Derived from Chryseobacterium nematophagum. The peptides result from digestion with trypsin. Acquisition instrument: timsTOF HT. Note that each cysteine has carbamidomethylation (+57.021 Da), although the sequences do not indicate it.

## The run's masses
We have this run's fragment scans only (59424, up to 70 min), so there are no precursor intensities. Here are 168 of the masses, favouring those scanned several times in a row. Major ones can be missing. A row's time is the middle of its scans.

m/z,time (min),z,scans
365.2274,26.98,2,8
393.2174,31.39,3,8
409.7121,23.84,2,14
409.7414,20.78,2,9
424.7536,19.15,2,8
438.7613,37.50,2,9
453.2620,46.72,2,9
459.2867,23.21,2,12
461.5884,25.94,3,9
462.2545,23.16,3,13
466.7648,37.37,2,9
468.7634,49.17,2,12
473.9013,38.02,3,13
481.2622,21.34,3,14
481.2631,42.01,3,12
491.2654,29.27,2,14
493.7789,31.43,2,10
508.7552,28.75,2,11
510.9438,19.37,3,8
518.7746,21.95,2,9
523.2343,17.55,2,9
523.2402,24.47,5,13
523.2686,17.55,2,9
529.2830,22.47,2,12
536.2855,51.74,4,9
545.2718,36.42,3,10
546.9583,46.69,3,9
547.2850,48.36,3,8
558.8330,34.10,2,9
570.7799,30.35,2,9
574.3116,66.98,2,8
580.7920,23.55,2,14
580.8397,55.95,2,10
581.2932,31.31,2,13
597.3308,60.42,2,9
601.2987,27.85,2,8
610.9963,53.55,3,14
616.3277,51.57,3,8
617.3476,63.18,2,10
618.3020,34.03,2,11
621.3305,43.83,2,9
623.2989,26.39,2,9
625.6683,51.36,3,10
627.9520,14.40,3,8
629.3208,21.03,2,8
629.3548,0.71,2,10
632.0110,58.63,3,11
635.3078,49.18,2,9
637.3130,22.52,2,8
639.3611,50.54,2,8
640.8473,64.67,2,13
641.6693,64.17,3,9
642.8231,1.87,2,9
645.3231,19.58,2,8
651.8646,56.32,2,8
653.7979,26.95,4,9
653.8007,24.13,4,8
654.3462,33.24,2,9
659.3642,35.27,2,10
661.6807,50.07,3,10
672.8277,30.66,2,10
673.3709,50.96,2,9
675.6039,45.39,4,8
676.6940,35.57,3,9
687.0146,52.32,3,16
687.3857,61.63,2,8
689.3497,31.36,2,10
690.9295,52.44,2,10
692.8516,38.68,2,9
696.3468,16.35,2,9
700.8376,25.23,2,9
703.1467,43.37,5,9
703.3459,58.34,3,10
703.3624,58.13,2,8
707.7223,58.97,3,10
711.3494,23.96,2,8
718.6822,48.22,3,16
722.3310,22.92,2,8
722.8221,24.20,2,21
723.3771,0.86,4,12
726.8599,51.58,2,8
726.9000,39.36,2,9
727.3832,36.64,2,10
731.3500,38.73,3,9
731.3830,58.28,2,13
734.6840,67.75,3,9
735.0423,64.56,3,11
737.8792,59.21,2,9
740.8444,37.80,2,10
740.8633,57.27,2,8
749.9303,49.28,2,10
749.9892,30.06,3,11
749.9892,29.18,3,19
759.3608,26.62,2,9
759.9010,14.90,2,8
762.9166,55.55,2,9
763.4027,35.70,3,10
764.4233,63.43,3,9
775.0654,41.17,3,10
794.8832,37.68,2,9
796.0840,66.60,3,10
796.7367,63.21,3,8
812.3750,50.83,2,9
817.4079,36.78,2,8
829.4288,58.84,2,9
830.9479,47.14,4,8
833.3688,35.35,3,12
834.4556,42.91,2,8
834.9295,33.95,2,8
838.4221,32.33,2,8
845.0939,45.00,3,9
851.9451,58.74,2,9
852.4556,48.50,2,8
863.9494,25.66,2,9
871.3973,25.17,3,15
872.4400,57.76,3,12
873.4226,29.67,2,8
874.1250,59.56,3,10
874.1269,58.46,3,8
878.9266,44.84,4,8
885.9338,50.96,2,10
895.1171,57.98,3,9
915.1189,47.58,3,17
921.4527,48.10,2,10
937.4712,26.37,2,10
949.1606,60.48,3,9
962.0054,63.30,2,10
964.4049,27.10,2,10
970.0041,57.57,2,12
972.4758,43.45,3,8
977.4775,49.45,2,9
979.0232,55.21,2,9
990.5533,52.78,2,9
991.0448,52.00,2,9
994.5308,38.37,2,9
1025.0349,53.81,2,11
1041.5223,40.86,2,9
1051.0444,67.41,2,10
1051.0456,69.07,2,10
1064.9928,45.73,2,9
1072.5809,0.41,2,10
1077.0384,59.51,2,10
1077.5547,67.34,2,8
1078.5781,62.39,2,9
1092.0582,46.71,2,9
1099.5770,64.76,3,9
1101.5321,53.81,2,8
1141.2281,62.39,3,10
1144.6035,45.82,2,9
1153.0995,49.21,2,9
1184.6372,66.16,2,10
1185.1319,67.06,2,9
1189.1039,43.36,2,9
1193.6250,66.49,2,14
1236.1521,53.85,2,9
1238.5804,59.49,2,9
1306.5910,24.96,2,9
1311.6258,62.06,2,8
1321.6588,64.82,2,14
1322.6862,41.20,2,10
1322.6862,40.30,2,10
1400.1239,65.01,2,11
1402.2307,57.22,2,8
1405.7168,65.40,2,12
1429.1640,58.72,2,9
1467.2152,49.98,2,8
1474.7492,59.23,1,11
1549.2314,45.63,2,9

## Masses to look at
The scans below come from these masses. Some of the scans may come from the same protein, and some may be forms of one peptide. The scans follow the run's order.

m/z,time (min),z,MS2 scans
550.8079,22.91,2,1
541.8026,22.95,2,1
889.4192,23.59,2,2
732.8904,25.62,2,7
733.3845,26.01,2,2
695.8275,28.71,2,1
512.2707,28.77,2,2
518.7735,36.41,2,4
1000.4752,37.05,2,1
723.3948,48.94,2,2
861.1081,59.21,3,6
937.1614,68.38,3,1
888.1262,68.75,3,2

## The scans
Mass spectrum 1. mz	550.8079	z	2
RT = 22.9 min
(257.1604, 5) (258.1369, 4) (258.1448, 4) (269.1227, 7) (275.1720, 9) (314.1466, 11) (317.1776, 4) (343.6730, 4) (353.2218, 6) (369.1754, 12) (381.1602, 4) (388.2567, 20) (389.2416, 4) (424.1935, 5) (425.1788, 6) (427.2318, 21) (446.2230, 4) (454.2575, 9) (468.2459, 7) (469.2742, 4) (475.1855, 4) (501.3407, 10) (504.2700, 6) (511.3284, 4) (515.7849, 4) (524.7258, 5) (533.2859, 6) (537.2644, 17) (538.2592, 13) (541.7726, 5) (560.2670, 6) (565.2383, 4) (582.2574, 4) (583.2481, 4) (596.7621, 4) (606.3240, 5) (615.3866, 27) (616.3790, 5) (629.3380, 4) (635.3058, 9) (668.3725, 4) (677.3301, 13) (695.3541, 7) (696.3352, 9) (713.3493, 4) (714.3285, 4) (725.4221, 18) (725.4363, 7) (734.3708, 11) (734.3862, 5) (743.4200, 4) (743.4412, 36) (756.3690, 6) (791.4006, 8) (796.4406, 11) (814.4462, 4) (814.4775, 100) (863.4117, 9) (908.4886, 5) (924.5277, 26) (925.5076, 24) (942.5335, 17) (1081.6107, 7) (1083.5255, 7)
Explained peaks: 275.17: y2 | 388.26: y3 | 501.34: y4 | 615.39: y5 | 743.44: y6 | 814.48: y7 | 942.53: y8 | 713.35: b7 | 257.16: y2-H2O | 258.14: y2-NH3 | 925.51: y8-NH3 | 269.12: b3-H2O | 582.26: b6-H2O | 583.25: b6-NH3 | 695.35: b7-H2O | 696.34: b7-NH3 | 314.15: internal AQN | 427.23: internal AQNL | 469.27: internal QNLI
Sequence: GTQAQNLIQK (prob. 0.99)
Protein: Adenylate kinase (adk, A0A3M7L7U9)

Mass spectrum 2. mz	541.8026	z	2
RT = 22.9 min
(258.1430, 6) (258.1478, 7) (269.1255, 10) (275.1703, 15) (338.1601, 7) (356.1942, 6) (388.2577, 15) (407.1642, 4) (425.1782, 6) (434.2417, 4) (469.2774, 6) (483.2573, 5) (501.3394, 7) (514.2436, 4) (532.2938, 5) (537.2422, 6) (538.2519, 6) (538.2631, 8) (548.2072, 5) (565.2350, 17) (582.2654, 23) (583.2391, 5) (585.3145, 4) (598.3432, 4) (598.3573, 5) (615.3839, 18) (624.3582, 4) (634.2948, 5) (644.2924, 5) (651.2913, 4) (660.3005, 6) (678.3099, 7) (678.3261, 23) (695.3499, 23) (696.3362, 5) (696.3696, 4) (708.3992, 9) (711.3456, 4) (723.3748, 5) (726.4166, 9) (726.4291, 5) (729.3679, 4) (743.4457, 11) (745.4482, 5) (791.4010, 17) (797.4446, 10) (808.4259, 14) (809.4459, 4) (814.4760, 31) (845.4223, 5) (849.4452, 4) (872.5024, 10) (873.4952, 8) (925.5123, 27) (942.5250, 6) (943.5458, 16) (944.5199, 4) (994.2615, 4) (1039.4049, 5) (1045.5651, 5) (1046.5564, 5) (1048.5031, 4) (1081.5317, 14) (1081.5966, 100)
Against scan 1, this peptide measures about 18.01 Da lighter. Recurring here: scan 1's y2, y3, y4, y5, y6, y7 and y8. Shifted by that mass: that scan's b7 to 695.35.
Explained peaks: 275.17: y2 | 388.26: y3 | 501.34: y4 | 615.38: y5 | 743.45: y6 | 814.48: y7 | 942.53: y8 | 269.13: b3 | 582.27: b6 | 695.35: b7 | 808.43: b8 | 258.14: y2-NH3 | 598.36: y5-NH3 | 726.42: y6-NH3 | 797.44: y7-NH3 | 925.51: y8-NH3 | 565.24: b6-NH3 | 678.33: b7-NH3 | 791.40: b8-NH3 | 356.19: internal QNL | 469.28: internal QNLI
Sequence: GT(-h2o)QAQNLIQK (prob. 0.90)
Protein: Adenylate kinase (adk, A0A3M7L7U9)

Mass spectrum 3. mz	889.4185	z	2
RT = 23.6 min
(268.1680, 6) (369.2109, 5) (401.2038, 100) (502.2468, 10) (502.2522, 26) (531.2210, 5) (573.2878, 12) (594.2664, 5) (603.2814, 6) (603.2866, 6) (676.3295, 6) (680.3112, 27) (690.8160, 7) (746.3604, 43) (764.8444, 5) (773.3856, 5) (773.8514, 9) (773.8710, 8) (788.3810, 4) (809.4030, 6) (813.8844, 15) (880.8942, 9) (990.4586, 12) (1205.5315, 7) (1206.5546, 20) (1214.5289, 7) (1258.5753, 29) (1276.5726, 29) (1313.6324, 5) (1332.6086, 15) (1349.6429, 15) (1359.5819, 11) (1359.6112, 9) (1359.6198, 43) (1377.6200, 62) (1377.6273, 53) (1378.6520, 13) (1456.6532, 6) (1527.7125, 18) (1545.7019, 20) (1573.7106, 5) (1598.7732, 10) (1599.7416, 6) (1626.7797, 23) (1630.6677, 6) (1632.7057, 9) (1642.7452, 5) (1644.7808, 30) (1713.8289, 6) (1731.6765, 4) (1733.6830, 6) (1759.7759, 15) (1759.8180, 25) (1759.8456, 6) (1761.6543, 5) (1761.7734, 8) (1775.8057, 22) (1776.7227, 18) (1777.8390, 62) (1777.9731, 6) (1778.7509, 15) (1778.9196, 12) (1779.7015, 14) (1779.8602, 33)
Explained peaks: no ion series assigned
Sequence: no confident match

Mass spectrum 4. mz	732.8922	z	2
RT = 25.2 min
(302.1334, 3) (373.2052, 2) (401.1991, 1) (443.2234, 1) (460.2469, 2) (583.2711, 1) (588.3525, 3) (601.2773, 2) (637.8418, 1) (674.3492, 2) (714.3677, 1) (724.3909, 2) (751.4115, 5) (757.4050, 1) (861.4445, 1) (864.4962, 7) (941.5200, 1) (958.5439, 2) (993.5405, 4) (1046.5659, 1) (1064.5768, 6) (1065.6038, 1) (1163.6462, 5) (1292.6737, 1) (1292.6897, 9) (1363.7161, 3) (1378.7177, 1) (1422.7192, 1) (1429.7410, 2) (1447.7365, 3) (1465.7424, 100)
Explained peaks: 460.25: y4 | 588.35: y5 | 751.41: y6 | 864.50: y7 | 993.54: y8 | 1064.58: y9 | 1163.65: y10 | 1292.69: y11 | 1363.72: y12 | 302.13: b3 | 401.20: b4 | 601.28: b6 | 714.37: b7 | 443.22: y4-NH3 | 1046.57: y9-H2O | 637.84: y11-H2O^2+ | 583.27: b6-H2O
Sequence: TAEVAELYKQQGK (prob. 0.99)
Protein: Adenylate kinase (adk, A0A3M7L7U9)

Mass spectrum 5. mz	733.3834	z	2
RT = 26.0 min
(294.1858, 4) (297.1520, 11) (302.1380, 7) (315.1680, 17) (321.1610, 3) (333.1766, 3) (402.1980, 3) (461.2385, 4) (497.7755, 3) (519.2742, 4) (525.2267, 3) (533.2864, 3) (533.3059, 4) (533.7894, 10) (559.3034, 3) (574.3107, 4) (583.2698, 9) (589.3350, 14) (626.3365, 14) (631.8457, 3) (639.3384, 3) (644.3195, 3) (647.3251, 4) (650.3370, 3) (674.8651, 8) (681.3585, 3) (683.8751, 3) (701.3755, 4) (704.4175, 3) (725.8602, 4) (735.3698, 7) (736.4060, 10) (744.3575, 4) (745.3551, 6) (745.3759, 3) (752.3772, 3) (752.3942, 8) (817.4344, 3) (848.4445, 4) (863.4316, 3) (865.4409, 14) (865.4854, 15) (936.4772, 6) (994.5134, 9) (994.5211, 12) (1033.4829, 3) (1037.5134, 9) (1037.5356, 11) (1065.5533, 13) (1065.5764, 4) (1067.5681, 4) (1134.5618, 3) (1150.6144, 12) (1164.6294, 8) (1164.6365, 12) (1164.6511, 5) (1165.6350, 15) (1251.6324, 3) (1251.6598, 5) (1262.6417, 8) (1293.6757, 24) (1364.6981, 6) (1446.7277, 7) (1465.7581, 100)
Relative to scan 4, the neutral mass is about 0.98 Da heavier. The peaks in common include that scan's b3. Moved by the same mass: scan 4's y4 to 461.24, y5 to 589.34, y6 to 752.39, y7 to 865.49, y8 to 994.52.
Explained peaks: 333.18: y3 | 461.24: y4 | 589.34: y5 | 752.39: y6 | 865.49: y7 | 994.52: y8 | 1065.55: y9 | 533.29: y9^2+ | 1164.63: y10 | 1293.68: y11 | 647.33: y11^2+ | 1364.70: y12 | 302.14: b3 | 1262.64: b11 | 315.17: y3-H2O | 735.37: y6-NH3 | 848.44: y7-NH3 | 574.31: y10-NH3^2+ | 583.27: b6-H2O | 1465.76: precursor
Sequence: TAEVAELYKQQ(deam)GK (prob. 0.55) or TAEVAELYKQ(deam)QGK (prob. 0.45)
Protein: Adenylate kinase (adk, A0A3M7L7U9)

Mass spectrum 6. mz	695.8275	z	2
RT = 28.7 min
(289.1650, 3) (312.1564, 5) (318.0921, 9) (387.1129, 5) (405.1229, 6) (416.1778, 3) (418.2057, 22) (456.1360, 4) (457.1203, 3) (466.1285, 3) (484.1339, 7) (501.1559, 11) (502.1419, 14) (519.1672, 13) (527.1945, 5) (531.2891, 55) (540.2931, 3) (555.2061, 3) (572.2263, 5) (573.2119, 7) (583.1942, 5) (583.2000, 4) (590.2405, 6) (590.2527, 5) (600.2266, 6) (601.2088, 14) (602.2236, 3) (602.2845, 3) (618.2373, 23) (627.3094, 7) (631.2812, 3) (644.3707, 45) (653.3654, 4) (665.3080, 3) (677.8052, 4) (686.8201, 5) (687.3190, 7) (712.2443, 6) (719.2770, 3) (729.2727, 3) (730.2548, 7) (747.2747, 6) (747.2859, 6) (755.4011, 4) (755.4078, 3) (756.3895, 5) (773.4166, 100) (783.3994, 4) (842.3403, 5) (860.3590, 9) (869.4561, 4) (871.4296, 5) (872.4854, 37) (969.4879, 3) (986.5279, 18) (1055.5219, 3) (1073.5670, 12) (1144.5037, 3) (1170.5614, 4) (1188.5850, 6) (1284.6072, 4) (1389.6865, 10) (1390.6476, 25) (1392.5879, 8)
Explained peaks: 289.17: y2 | 418.21: y3 | 531.29: y4 | 644.37: y5 | 773.42: y6 | 872.49: y7 | 986.53: y8 | 1073.57: y9 | 1188.59: y10 | 318.09: b3 | 405.12: b4 | 519.17: b5 | 618.24: b6 | 747.27: b7 | 860.36: b8 | 755.41: y6-H2O | 756.39: y6-NH3 | 969.49: y8-NH3 | 1170.56: y10-H2O | 387.11: b4-H2O | 501.16: b5-H2O | 502.14: b5-NH3 | 600.23: b6-H2O | 601.21: b6-NH3 | 729.27: b7-H2O | 730.25: b7-NH3 | 842.34: b8-H2O | 590.24: a6 | 686.82: precursor-H2O^2+ | 687.32: precursor-NH3^2+ | 1390.65: precursor | 416.18: internal DSNV
Sequence: SDDSNVEIIENR (prob. 0.99)
Protein: Adenylate kinase (adk, A0A3M7L7U9)

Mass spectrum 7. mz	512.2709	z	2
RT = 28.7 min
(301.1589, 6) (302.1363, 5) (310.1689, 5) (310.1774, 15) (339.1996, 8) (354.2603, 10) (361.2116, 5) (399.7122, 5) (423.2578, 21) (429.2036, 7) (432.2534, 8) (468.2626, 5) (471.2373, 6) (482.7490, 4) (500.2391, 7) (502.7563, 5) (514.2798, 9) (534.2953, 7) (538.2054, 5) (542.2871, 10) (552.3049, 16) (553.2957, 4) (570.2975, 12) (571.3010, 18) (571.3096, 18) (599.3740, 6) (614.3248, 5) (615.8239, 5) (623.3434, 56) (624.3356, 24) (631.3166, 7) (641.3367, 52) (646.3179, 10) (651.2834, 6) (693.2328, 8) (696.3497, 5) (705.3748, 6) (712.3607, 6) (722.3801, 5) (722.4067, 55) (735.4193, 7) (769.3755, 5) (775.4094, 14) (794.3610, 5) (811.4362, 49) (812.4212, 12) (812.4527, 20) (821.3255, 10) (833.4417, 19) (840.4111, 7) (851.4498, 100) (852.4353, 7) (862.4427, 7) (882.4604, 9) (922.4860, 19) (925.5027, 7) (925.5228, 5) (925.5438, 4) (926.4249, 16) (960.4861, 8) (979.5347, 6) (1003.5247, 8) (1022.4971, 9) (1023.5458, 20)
Compared with scan 4, the neutral mass is about 441.24 Da lighter. Recurring here: scan 4's b3. Shifted by that mass: that scan's y6 to 310.18 (y2 here), y7 to 423.26 (y3 here), y8 to 552.30 (y4 here), y9 to 623.34 (y5 here), y10 to 722.41 (y6 here).
Explained peaks: 310.18: y2 | 423.26: y3 | 552.30: y4 | 623.34: y5 | 722.41: y6 | 851.45: y7 | 922.49: y8 | 302.14: b3 | 534.30: y4-H2O | 705.37: y6-NH3 | 833.44: y7-H2O | 696.35: b7-H2O
Sequence: TAEVAELYK (prob. 0.99)
Protein: Adenylate kinase (adk, A0A3M7L7U9)

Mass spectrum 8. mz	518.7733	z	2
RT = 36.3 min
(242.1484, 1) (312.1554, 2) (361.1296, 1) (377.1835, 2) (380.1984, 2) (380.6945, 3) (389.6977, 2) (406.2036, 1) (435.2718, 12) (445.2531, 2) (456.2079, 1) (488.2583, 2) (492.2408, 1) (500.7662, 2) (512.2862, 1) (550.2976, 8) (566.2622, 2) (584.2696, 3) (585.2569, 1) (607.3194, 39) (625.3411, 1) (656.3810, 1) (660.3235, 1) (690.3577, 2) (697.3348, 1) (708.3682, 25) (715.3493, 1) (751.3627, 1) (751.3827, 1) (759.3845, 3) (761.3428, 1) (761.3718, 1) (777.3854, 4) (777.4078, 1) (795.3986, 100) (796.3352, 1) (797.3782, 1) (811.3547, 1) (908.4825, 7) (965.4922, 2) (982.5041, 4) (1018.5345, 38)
Explained peaks: 435.27: y3 | 550.30: y4 | 607.32: y5 | 708.37: y6 | 795.40: y7 | 908.48: y8 | 242.15: b2 | 690.36: y6-H2O | 777.39: y7-H2O | 312.16: b3-NH3 | 584.27: b6-H2O | 585.26: b6-NH3
Sequence: QISTGDLFR (prob. 0.99)
Protein: Adenylate kinase (adk, A0A3M7L7U9)

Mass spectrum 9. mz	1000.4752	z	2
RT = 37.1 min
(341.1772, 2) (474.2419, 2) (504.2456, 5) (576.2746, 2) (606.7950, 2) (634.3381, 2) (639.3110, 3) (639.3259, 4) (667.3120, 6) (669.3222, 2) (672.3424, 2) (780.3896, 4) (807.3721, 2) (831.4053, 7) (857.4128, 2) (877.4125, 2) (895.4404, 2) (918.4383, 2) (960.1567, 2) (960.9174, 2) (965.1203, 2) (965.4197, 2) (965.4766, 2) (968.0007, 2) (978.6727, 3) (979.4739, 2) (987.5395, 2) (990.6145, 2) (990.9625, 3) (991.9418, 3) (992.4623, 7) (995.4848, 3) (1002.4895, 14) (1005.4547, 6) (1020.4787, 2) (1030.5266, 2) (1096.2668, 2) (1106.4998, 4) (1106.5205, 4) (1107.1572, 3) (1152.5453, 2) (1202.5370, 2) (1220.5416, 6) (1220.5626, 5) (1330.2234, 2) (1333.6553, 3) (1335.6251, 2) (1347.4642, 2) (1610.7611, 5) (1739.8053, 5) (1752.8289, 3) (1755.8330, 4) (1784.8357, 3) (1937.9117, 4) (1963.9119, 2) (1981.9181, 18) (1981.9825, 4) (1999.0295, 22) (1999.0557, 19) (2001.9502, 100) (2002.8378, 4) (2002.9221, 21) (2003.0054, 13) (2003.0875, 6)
Explained peaks: 576.27: y4 | 831.41: y7 | 918.44: y8 | 1005.45: y9 | 1106.52: y10 | 1220.56: y11 | 1333.66: y12 | 1610.76: y14 | 1739.81: y15 | 504.25: b4 | 667.31: b5 | 780.39: b6 | 995.48: b8 | 1202.54: y11-H2O | 877.41: b7-NH3 | 1152.55: b10-NH3
Sequence: FLENYLNTSSPTGYEHK (prob. 0.99)
Protein: M42 family peptidase (D1632_09760, A0A3M7LAS8)

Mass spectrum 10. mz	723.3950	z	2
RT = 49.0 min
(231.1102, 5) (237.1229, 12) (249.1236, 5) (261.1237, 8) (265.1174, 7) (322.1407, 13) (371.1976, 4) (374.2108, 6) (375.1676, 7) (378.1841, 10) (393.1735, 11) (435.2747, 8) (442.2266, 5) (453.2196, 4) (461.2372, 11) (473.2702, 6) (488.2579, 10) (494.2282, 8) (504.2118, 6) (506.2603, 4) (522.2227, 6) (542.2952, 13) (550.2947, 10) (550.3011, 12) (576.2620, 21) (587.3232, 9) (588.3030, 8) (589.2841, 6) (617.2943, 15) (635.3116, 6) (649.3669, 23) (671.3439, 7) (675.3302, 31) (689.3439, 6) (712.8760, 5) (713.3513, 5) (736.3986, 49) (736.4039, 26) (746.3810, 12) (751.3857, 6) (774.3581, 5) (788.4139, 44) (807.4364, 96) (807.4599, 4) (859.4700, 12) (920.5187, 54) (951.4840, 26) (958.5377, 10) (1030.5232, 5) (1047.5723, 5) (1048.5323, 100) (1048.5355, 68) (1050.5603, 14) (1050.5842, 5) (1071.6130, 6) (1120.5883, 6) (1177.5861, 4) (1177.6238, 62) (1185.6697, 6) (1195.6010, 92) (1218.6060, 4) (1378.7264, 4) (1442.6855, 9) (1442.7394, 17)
Explained peaks: 542.30: y6 | 746.38: y8 | 859.47: y9 | 958.54: y10 | 1071.61: y11 | 1185.67: y12 | 261.12: b2 | 375.17: b3 | 488.26: b4 | 587.32: b5
Sequence: M(ox)INIVLFGPPGSGK (prob. 0.90)
Protein: Adenylate kinase (adk, A0A3M7L7U9)
Likely interfering peptide: FTFPYLVDEGQK [z=2] - 249.12: b2 | 461.24: y4 | 576.26: y5 | 675.33: y6 | 788.41: y7 | 951.48: y8 | 1048.53: y9 | 1195.60: y10

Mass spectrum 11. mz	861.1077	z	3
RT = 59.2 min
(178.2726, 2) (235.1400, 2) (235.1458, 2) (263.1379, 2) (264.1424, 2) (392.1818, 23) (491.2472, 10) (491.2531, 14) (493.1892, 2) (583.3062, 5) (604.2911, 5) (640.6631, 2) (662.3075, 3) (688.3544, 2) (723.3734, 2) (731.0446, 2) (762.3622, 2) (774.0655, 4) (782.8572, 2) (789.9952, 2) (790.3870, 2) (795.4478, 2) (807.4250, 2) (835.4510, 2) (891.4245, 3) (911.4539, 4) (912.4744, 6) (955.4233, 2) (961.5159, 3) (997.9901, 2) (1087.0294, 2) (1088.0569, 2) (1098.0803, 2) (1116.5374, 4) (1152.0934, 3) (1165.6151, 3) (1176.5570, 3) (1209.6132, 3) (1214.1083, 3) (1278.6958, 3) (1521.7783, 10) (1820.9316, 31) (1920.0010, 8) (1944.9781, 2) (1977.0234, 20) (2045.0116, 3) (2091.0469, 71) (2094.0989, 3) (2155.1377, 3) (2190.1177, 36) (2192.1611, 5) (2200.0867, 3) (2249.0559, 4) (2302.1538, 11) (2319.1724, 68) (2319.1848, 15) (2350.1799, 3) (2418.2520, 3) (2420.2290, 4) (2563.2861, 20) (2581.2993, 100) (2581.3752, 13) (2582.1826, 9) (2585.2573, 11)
Explained peaks: 835.45: y7 | 1165.62: y10 | 583.31: y10^2+ | 1278.70: y11 | 1521.78: y13 | 1820.93: y16 | 1920.00: y17 | 1977.02: y18 | 2091.05: y19 | 2190.12: y20 | 2319.17: y21 | 2418.25: y22 | 1209.61: y22^2+ | 263.14: b2 | 392.18: b3 | 491.25: b4 | 662.31: b6 | 2302.15: y21-NH3 | 235.15: a2 | 2581.30: precursor
Sequence: YVEVNGVGEINEISDKLFAEVEK (prob. 0.99)
Protein: Adenylate kinase (adk, A0A3M7L7U9)

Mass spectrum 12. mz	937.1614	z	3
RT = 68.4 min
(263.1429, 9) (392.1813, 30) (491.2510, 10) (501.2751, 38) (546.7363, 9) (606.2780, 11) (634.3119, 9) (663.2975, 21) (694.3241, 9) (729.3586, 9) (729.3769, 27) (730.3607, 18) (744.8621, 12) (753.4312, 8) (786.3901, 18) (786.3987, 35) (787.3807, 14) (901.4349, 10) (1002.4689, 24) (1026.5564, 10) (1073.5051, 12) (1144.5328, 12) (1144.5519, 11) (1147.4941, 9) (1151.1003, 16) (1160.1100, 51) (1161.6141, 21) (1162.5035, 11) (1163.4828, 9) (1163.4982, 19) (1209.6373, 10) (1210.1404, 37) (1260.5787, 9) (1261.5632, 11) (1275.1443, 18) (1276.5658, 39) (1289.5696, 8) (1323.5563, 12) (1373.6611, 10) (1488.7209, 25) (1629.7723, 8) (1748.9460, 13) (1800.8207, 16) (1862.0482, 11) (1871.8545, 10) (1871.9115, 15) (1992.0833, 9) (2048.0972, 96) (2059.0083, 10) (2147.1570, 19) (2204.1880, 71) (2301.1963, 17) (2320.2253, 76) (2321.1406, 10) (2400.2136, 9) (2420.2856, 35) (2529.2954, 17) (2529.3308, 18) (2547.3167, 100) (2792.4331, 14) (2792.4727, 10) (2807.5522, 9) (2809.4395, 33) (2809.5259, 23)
Relative to scan 11, the neutral mass is about 228.16 Da heavier. The peaks in common include that scan's b2, b3 and b4. Moved by the same mass: scan 11's y21 to 2547.32 (y23 here).
Explained peaks: 753.43: y13^2+ | 1748.95: y15 | 1862.05: y16 | 2048.10: y18 | 2147.16: y19 | 2204.19: y20 | 1160.11: y21^2+ | 1209.64: y22^2+ | 2547.32: y23 | 263.14: b2 | 392.18: b3 | 491.25: b4 | 606.28: b5 | 663.30: b6 | 2301.20: y21-H2O | 1151.10: y21-H2O^2+ | 2529.30: y23-H2O | 2809.44: precursor
Sequence: YVEVN(deam)GVGEINEISDKLFAEVEKVK (prob. 0.90)
Protein: Adenylate kinase (adk, A0A3M7L7U9)

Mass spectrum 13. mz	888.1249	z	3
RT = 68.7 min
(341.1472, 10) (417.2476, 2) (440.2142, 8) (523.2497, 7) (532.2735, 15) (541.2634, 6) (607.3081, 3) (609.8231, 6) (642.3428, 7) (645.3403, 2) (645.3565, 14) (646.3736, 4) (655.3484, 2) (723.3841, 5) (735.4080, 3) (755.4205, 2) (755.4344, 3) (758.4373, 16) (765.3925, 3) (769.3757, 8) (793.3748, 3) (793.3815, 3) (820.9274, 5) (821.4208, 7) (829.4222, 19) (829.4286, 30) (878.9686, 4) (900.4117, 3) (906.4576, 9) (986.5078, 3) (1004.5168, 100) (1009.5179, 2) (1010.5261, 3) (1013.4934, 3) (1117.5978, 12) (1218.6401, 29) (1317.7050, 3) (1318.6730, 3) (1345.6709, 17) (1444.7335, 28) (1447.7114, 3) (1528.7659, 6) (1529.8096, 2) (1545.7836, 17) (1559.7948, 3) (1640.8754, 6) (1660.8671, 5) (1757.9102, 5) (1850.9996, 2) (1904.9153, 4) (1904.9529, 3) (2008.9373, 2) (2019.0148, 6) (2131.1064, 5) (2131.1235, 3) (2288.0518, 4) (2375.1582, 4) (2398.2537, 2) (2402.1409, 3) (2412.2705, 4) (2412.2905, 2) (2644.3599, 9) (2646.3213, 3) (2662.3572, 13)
Explained peaks: 417.25: y3 | 532.27: y4 | 645.36: y5 | 758.44: y6 | 1004.52: y8 | 1117.60: y9 | 1218.64: y10 | 609.82: y10^2+ | 1317.71: y11 | 723.38: y12^2+ | 829.43: y14^2+ | 878.97: y15^2+ | 2412.27: y21 | 607.31: b5 | 793.37: b7 | 906.46: b8 | 1345.67: b12 | 1444.73: b13 | 1545.78: b14 | 1904.92: b17 | 1009.52: b18^2+ | 2131.11: b19 | 2375.16: b21 | 986.51: y8-H2O | 1528.77: b14-NH3 | 1640.88: b15-H2O | 820.93: b15-H2O^2+ | 821.42: b15-NH3^2+ | 2662.36: precursor | 341.15: internal PDQ | 440.21: internal VPDQ | 541.26: internal PDQVT
Sequence: SYIDKGELVPDQVTIDMLIDEIR (prob. 0.99)
Protein: Adenylate kinase (adk, A0A3M7L7U9)

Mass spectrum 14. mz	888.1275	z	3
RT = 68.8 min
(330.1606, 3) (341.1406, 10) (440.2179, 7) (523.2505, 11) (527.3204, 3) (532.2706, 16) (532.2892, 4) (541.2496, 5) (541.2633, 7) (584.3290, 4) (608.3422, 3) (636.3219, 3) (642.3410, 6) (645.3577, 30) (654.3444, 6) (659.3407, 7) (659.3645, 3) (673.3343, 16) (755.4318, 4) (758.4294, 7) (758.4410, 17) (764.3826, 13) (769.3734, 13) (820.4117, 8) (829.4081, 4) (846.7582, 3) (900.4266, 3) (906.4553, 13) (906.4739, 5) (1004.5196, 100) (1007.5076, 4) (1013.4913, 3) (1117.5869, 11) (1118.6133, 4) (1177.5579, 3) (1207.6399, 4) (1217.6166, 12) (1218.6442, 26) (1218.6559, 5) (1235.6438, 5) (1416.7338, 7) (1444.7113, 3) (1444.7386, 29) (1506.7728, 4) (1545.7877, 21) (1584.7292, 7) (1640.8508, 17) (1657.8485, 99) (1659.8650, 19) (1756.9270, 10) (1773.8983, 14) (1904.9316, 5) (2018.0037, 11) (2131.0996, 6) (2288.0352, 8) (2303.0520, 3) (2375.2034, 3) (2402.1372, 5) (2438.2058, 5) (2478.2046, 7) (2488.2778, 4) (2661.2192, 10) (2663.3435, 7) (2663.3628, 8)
The same precursor as scan 13 and at about the same time. Recurring here: that scan's b19, b21, y4, y5, y6, y8, y9 and y10.
Explained peaks: 532.27: y4 | 645.36: y5 | 758.44: y6 | 1004.52: y8 | 1117.59: y9 | 1218.64: y10 | 659.36: y11^2+ | 1657.85: y14 | 1756.93: y15 | 906.46: b8 | 1217.62: b11 | 673.33: b12^2+ | 1444.74: b13 | 1545.79: b14 | 1773.90: b16 | 1904.93: b17 | 2018.00: b18 | 2131.10: b19 | 2375.20: b21 | 2488.28: b22 | 820.41: y14-H2O^2+ | 764.38: b14-H2O^2+ | 1640.85: b15-H2O | 1235.64: b22-H2O^2+ | 1416.73: a13 | 440.22: internal VPDQ | 541.26: internal PDQVT | 654.34: internal PDQVTI
Sequence: SYIDKGELVPDQVTIDMLIDEIR (prob. 0.99)
Protein: Adenylate kinase (adk, A0A3M7L7U9)

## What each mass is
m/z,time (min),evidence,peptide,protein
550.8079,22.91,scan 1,GTQAQNLIQK,adk
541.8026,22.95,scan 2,GT(-h2o)QAQNLIQK,adk
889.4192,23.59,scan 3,not assigned,-
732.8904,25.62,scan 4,TAEVAELYKQQGK,adk
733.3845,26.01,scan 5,TAEVAELYKQQ(deam)GK (site uncertain),adk
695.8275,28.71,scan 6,SDDSNVEIIENR,adk
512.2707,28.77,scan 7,TAEVAELYK,adk
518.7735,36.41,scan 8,QISTGDLFR,adk
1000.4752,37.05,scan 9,FLENYLNTSSPTGYEHK,M42 family peptidase (A0A3M7LAS8)
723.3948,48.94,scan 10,M(ox)INIVLFGPPGSGK,adk
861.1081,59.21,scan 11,YVEVNGVGEINEISDKLFAEVEK,adk
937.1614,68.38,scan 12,YVEVN(deam)GVGEINEISDKLFAEVEKVK,adk
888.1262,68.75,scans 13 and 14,SYIDKGELVPDQVTIDMLIDEIR,adk

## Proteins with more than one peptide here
- Scans 1, 2, 4, 5, 6, 7, 8, 10, 11, 12, 13 and 14: 9 peptides of Adenylate kinase (adk, A0A3M7L7U9). These scans cover residues 1-24, 29-37, 52-74, 136-147 and 155-192 of its 192 residues.